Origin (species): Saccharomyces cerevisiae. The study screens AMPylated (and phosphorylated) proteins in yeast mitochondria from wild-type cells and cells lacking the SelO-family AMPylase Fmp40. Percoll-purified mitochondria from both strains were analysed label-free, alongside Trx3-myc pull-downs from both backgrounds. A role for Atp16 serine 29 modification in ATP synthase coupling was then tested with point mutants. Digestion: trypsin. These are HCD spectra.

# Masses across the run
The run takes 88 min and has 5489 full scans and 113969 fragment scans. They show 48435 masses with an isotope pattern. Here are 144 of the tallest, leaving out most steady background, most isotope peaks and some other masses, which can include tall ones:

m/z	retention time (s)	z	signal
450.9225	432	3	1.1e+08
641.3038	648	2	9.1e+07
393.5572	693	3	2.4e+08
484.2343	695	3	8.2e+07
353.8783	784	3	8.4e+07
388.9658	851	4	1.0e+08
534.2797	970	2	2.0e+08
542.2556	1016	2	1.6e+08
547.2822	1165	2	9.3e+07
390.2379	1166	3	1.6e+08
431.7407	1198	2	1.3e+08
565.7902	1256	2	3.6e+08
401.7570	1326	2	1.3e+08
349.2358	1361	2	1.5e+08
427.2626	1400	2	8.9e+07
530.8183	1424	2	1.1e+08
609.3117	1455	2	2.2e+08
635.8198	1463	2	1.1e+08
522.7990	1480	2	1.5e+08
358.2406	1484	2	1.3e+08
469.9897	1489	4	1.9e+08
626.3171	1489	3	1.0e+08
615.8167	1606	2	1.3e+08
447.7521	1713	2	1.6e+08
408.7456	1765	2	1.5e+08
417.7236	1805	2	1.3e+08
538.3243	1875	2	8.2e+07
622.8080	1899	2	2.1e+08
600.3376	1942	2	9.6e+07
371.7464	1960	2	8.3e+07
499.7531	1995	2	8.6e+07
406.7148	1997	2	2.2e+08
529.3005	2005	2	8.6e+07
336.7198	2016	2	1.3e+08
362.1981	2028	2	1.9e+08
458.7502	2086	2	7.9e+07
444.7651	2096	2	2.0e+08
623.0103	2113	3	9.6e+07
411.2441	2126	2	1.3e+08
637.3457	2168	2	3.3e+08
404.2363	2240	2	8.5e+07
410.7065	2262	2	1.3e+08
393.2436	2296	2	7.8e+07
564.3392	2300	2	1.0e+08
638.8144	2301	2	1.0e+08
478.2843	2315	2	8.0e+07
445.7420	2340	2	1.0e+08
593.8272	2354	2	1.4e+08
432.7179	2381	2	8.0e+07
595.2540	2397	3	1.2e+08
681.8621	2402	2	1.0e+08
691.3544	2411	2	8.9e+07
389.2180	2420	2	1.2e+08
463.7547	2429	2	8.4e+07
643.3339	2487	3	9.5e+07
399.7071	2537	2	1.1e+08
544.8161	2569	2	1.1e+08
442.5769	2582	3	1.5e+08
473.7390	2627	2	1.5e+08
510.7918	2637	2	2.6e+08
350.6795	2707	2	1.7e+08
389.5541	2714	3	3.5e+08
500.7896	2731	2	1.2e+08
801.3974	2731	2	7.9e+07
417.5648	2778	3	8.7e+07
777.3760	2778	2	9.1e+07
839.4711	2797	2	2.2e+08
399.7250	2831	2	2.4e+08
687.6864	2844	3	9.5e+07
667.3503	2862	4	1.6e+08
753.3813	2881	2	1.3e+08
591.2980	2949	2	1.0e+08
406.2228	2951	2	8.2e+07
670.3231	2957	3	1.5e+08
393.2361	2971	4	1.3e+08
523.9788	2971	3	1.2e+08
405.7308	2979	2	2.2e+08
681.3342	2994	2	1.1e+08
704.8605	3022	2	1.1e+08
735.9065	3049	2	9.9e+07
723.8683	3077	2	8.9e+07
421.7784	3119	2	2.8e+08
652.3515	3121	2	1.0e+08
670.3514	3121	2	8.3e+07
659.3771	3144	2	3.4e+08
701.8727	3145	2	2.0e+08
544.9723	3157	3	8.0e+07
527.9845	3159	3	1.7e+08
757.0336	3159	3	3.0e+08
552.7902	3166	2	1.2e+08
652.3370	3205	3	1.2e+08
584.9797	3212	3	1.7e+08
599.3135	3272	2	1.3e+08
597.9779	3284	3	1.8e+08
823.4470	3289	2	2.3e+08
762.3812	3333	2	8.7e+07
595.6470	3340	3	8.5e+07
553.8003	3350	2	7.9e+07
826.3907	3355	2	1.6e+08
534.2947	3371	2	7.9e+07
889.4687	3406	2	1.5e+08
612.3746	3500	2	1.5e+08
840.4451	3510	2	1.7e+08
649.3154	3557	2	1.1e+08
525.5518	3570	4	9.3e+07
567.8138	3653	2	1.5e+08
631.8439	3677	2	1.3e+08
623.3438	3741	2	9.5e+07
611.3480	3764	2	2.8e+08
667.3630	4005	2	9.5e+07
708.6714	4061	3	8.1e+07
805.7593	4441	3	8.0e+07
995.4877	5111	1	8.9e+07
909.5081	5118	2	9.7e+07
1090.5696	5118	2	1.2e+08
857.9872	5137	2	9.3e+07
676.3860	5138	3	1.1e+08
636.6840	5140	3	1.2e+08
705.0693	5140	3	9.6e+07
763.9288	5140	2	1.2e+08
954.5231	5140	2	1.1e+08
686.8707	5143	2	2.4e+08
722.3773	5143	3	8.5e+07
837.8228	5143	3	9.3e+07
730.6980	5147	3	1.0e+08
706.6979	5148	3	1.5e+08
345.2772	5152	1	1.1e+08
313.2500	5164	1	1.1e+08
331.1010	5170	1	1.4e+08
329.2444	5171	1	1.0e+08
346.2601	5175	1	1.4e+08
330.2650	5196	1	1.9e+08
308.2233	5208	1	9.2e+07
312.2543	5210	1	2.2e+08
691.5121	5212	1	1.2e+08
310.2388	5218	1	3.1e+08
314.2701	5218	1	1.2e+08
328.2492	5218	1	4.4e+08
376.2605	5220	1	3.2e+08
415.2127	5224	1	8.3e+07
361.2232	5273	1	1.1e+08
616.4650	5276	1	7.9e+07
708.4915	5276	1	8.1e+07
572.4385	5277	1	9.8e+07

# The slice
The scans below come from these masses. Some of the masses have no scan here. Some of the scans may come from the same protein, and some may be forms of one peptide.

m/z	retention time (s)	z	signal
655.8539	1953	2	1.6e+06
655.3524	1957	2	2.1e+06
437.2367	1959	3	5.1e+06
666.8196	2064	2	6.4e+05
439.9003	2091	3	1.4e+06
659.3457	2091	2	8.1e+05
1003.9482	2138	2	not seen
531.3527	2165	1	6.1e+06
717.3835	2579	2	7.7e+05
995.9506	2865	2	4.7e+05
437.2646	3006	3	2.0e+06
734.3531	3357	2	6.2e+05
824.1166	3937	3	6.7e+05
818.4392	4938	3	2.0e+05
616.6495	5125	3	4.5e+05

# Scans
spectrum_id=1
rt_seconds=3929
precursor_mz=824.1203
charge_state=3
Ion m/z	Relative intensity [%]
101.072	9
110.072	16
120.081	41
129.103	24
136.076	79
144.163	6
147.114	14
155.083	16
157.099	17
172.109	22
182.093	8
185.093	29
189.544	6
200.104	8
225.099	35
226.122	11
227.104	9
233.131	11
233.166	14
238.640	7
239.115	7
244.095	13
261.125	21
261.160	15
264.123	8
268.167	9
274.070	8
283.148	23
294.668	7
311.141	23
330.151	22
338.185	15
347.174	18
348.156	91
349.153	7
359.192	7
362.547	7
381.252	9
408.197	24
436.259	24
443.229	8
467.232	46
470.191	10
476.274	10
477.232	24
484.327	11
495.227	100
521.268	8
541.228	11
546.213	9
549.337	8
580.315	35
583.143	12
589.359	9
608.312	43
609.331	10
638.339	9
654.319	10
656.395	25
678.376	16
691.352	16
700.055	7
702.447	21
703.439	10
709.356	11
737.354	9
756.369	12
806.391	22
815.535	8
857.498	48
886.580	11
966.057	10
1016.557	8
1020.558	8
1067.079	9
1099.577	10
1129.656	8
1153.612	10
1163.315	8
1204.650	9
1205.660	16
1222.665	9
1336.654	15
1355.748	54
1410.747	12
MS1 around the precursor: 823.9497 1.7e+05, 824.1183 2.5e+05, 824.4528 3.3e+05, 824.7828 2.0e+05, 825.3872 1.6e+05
Match: QAFLADQNKVPENEAILLDTLK
Posterior probability: 90%
From: Saccharolysin (PRD1, P25375)
Fragment assignments: 101.072 = a1, 120.081 = Imm-F, 129.103 = y1-H2O, 147.114 = y1, 172.109 = a2, 182.093 = b2-H2O, 200.104 = b2, 238.640 = y4(2+), 330.151 = b3-NH3, 347.174 = b3, 443.229 = b4-NH3, 470.191 = int(PENE), 476.274 = y4, 541.228 = int(PENEA), 589.359 = y5, 678.376 = y12(2+), 702.447 = y6, 756.369 = b7-H2O, 815.535 = y7, 1129.656 = y10, 1153.612 = b21-H2O(2+), 1355.748 = y12

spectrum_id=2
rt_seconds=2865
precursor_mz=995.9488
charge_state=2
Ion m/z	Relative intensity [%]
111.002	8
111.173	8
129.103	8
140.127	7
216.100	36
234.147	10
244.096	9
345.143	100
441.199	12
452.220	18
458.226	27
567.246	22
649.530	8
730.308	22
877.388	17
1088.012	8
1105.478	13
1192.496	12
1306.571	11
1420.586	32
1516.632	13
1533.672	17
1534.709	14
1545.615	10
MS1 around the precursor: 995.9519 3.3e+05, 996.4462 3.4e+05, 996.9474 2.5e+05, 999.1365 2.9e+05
Match: TNEIINNSNNFYDSMSK
Posterior probability: 99%
From: Saccharolysin (PRD1, P25375)
Fragment assignments: 129.103 = y1-H2O, 216.100 = b2, 234.147 = y2, 244.096 = int(NE), 345.143 = b3, 441.199 = b4-NH3, 452.220 = y4, 458.226 = b4, 567.246 = y5, 730.308 = y6, 877.388 = y7, 1105.478 = y9, 1192.496 = y10, 1420.586 = y12, 1516.632 = y13-NH3, 1533.672 = y13

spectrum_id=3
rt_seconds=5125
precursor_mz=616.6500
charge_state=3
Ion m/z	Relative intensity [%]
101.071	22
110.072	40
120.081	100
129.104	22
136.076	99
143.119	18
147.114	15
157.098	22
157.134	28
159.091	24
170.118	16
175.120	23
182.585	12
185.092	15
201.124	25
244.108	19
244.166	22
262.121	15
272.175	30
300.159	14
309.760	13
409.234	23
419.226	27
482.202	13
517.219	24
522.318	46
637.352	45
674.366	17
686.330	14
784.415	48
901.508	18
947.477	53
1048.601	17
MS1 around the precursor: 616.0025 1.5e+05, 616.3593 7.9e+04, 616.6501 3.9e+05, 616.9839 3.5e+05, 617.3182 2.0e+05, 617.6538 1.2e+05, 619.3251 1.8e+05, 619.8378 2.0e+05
Match: SPNFVGWIYFDLHPR
Posterior probability: 99%
From: Saccharolysin (PRD1, P25375)
Fragment assignments: 110.072 = Imm-H, 120.081 = Imm-F, 136.076 = Imm-Y, 157.098 = a2, 159.091 = Imm-W, 175.120 = y1, 185.092 = b2, 244.108 = int(GW), 262.121 = int(NF), 272.175 = y2, 409.234 = y3, 522.318 = y4, 637.352 = y5, 784.415 = y6, 947.477 = y7

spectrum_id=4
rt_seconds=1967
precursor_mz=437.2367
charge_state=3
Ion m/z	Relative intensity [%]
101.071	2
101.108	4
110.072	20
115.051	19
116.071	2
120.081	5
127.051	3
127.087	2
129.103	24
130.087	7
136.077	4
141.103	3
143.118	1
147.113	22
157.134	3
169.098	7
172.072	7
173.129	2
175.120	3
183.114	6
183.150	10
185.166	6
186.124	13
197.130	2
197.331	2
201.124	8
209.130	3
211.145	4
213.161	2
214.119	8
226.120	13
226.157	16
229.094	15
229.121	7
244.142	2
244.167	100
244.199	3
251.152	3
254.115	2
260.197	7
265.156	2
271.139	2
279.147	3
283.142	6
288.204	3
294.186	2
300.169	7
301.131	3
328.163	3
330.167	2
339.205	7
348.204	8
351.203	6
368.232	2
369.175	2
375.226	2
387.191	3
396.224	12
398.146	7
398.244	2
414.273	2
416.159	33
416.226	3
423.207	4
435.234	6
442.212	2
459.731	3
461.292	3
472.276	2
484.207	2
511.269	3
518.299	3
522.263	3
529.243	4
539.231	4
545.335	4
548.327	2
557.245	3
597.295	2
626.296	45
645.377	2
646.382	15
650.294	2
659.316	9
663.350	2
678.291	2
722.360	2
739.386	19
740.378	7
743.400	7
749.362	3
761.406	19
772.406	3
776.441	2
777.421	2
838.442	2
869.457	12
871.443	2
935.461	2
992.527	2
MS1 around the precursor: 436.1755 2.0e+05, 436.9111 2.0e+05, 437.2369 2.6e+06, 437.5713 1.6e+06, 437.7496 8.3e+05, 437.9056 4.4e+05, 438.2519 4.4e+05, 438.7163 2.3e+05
Match: GGNVLPIHYDPK
Posterior probability: 99%
From: Uncharacterized protein YBR255C-A (YBR255C-A, Q3E776)
Fragment assignments: 101.108 = Imm-K, 110.072 = Imm-H, 115.051 = b2, 129.103 = y1-H2O, 130.087 = y1-NH3, 136.077 = Imm-Y, 147.113 = y1, 226.157 = y2-H2O, 229.094 = b3, 244.167 = y2, 300.169 = a4, 328.163 = b4, 330.167 = y5(2+), 348.204 = int(PIH), 416.159 = int(HYD), 435.234 = y7(2+), 461.292 = int(LPIH), 511.269 = int(PIHY), 522.263 = y4, 529.243 = int(IHYD), 626.296 = int(PIHYD), 659.316 = y5, 772.406 = y6, 869.457 = y7

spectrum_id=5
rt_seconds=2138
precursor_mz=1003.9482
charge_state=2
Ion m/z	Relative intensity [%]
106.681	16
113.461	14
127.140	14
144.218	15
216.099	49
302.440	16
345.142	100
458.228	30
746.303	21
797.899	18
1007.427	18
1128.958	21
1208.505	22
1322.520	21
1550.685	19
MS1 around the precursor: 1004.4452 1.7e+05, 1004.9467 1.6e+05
Compared with scan 2, the neutral mass is about 16.00 Da heavier. Recurring here: that scan's b2, b3 and b4. Moved by the same mass: scan 2's y6 to 746.303, y10 to 1208.505.
Match: TNEIINNSNNFYDSM[+15.9949]SK
Posterior probability: 90%
From: Saccharolysin (PRD1, P25375)
Fragment assignments: 216.099 = b2, 345.142 = b3, 458.228 = b4, 746.303 = y6, 1007.427 = y8, 1208.505 = y10, 1322.520 = y11

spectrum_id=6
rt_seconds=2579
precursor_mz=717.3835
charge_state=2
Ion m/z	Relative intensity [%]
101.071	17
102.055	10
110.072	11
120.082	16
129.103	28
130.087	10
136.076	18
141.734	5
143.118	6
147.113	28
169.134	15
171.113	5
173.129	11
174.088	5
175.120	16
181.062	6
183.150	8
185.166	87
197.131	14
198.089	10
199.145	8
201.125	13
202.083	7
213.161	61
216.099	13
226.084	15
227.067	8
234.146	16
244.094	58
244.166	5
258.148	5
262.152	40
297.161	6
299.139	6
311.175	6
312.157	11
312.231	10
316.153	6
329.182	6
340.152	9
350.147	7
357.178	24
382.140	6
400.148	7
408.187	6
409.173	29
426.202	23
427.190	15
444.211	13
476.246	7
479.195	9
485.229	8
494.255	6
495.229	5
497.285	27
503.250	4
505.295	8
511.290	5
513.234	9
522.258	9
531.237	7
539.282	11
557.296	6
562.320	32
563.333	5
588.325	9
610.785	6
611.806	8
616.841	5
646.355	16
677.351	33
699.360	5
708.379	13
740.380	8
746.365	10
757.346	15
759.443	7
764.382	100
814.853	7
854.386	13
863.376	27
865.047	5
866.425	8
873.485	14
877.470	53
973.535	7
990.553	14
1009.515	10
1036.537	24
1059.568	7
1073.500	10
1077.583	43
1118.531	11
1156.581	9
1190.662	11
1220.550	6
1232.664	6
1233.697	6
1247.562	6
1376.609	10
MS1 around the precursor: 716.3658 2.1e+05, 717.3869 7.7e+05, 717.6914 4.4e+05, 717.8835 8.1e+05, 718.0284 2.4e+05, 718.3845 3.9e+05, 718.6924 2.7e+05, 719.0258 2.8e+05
Match: QDISLISN[+0.9840]GGTLSK
Posterior probability: 99%
From: Saccharolysin (PRD1, P25375)
Fragment assignments: 101.071 = a1, 129.103 = y1-H2O, 130.087 = y1-NH3, 147.113 = y1, 173.129 = int(IS-CO), 201.125 = int(IS), 216.099 = a2, 226.084 = b2-H2O, 227.067 = b2-NH3, 234.146 = y2, 244.094 = b2, 316.153 = int(DIS), 329.182 = a3, 340.152 = b3-NH3, 357.178 = b3, 426.202 = b4-H2O, 427.190 = b4-NH3, 444.211 = b4, 505.295 = y5, 557.296 = b5, 562.320 = y6, 677.351 = y7, 708.379 = precursor-H2O(2+), 740.380 = b7-NH3, 746.365 = y8-H2O, 764.382 = y8, 877.470 = y9, 973.535 = y10-NH3, 990.553 = y10, 1059.568 = y11-H2O, 1077.583 = y11, 1190.662 = y12

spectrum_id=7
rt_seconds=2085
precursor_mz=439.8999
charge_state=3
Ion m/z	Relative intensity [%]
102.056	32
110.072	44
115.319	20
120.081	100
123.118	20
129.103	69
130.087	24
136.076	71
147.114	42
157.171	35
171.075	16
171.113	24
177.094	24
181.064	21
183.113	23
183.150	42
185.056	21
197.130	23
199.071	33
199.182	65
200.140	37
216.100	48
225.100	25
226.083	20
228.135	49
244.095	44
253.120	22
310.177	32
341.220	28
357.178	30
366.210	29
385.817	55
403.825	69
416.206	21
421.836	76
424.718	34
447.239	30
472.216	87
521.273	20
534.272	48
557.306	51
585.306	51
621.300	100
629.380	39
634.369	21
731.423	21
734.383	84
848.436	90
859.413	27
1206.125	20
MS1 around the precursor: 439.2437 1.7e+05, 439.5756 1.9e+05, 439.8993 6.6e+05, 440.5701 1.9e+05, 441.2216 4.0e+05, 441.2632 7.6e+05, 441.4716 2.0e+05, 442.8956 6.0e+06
Match: NELINLSSHYK
Posterior probability: 99%
From: Saccharolysin (PRD1, P25375)
Fragment assignments: 102.056 = Imm-E, 110.072 = Imm-H, 129.103 = y1-H2O, 130.087 = y1-NH3, 136.076 = Imm-Y, 147.114 = y1, 216.100 = a2, 226.083 = b2-H2O, 244.095 = b2, 310.177 = y2, 341.220 = int(LIN), 357.178 = b3, 416.206 = y7-NH3(2+), 424.718 = y7(2+), 447.239 = y3, 534.272 = y4, 621.300 = y5, 734.383 = y6, 848.436 = y7

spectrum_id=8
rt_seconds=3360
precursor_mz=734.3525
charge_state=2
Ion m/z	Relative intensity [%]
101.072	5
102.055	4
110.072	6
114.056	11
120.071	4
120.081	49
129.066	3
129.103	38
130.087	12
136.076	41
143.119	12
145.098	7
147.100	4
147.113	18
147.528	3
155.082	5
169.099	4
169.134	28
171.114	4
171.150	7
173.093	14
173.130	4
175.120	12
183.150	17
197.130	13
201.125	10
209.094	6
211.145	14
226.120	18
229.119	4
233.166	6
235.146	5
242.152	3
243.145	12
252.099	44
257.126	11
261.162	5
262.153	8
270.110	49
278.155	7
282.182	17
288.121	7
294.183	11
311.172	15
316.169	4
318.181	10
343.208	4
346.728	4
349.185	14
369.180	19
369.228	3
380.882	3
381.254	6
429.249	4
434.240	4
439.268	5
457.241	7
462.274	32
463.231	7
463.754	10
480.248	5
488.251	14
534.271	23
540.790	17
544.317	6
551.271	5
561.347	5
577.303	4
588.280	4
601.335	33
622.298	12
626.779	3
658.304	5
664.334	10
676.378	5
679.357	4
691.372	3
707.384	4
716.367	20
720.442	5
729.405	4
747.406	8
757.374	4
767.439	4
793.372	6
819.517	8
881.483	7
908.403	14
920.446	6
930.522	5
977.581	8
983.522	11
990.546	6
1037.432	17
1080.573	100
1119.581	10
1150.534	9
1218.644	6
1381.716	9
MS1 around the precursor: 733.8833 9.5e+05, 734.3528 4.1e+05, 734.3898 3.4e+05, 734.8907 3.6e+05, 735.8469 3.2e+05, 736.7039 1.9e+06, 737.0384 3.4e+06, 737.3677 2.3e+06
Match: GLFLEDESLN[+0.9840]SSR
Posterior probability: 65%
From: Uncharacterized protein YBR255C-A (YBR255C-A, Q3E776), if the peptide is right
Fragment assignments: 102.055 = Imm-E, 120.081 = Imm-F, 143.119 = a2, 171.114 = b2, 175.120 = y1, 262.153 = y2, 318.181 = b3, 349.185 = y3, 577.303 = y5, 664.334 = y6, 793.372 = y7, 908.403 = y8, 1037.432 = y9, 1150.534 = y10

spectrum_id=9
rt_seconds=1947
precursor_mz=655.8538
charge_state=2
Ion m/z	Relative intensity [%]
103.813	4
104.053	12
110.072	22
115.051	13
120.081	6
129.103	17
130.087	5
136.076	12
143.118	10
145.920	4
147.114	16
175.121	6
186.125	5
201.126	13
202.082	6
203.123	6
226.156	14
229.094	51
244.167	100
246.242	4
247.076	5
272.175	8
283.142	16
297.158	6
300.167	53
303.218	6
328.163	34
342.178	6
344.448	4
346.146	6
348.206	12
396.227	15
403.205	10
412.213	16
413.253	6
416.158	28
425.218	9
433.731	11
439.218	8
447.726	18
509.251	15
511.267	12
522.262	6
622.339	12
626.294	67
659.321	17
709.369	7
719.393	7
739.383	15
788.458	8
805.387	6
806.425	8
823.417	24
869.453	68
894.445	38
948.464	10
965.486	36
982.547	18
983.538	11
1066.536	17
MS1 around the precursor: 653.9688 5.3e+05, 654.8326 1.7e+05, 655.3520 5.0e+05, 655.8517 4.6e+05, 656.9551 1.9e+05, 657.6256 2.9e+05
Match: GGNVLPIHYDPK with an M+1 precursor
Posterior probability: 99%
From: Uncharacterized protein YBR255C-A (YBR255C-A, Q3E776)
Fragment assignments: 110.072 = Imm-H, 115.051 = b2, 129.103 = y1-H2O, 130.087 = y1-NH3, 136.076 = Imm-Y, 147.114 = y1, 226.156 = y2-H2O, 229.094 = b3, 244.167 = y2, 300.167 = a4, 328.163 = b4, 348.206 = int(PIH), 416.158 = int(HYD), 511.267 = int(PIHY), 522.262 = y4, 626.294 = int(PIHYD), 659.321 = y5, 869.453 = y7, 982.547 = y8, 1066.536 = b10

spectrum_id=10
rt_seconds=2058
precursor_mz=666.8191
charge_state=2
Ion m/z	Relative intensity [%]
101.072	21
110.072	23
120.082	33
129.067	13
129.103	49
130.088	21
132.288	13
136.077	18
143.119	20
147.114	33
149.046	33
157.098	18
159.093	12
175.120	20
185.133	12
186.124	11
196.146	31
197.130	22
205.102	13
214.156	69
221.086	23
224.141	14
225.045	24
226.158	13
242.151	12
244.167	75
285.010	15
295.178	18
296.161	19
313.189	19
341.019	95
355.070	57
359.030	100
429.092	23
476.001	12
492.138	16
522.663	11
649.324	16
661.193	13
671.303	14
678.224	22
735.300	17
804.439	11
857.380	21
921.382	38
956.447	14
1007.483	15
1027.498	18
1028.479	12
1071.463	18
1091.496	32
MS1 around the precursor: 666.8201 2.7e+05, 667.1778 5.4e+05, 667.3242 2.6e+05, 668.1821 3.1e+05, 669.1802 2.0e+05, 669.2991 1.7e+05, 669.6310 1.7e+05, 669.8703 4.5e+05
Match: QIAVWNM[+15.9949]DDPK
Posterior probability: 99%
From: Saccharolysin (PRD1, P25375)
Fragment assignments: 101.072 = a1, 129.103 = y1-H2O, 130.088 = y1-NH3, 147.114 = y1, 159.093 = Imm-W, 214.156 = a2, 224.141 = b2-H2O, 226.158 = y2-H2O, 242.151 = b2, 244.167 = y2, 295.178 = b3-H2O, 296.161 = b3-NH3, 313.189 = b3, 671.303 = y6-CH4SO, 735.300 = y6, 857.380 = y7-CH4SO, 921.382 = y7, 956.447 = y8-CH4SO, 1027.498 = y9-CH4SO, 1071.463 = b9-H2O, 1091.496 = y9

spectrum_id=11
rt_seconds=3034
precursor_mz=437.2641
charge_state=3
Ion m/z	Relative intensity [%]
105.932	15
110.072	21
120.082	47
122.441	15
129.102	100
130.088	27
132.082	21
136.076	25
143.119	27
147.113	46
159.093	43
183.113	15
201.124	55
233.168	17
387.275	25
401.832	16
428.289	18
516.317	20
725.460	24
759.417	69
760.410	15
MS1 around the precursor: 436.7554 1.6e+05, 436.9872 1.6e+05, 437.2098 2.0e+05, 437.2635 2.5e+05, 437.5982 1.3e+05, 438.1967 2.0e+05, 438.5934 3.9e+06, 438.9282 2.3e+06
Match: no confident match

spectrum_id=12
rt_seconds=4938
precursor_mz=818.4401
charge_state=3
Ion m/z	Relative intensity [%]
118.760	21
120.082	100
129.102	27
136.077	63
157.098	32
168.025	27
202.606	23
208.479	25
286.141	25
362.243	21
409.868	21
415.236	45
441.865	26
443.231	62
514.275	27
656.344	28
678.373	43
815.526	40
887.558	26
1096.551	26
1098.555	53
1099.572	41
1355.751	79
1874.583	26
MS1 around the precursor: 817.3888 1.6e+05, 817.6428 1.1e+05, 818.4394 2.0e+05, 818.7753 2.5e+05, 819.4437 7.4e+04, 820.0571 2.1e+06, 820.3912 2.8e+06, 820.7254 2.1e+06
Compared with scan 1, this peptide measures about 17.04 Da lighter. Shared peaks include scan 1's y7, y12 and y12(2+).
Match: [-17.0265]-QAFLADQNKVPENEAILLDTLK
Posterior probability: 60%
From: Saccharolysin (PRD1, P25375), if the peptide is right
Fragment assignments: 120.082 = Imm-F, 129.102 = y1-H2O, 415.236 = a4, 443.231 = b4, 514.275 = b5, 678.373 = y12(2+), 815.526 = y7, 1098.555 = b10, 1355.751 = y12

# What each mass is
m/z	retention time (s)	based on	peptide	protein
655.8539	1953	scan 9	GGNVLPIHYDPK with an M+1 precursor	YBR255C-A
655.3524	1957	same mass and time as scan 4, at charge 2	GGNVLPIHYDPK	YBR255C-A
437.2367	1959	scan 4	GGNVLPIHYDPK	YBR255C-A
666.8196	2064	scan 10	QIAVWNM[+15.9949]DDPK	PRD1
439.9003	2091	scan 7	NELINLSSHYK	PRD1
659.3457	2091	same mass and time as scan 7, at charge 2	NELINLSSHYK	PRD1
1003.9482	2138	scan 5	TNEIINNSNNFYDSM[+15.9949]SK	PRD1
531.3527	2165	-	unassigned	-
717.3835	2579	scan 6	QDISLISN[+0.9840]GGTLSK	PRD1
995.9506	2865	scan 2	TNEIINNSNNFYDSMSK	PRD1
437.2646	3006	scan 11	unassigned	-
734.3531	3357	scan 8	GLFLEDESLN[+0.9840]SSR (uncertain)	YBR255C-A, if the peptide is right
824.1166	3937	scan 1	QAFLADQNKVPENEAILLDTLK	PRD1
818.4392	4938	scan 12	[-17.0265]-QAFLADQNKVPENEAILLDTLK (uncertain)	PRD1, if the peptide is right
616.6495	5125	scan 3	SPNFVGWIYFDLHPR	PRD1

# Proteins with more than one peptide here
- Scans 1, 2, 3, 5, 6, 7 and 10: 6 peptides of Saccharolysin (PRD1, P25375). These scans cover residues 54-70, 262-283, 421-446, 545-555 and 613-626 of its 712 residues. Scan 12 may belong here too.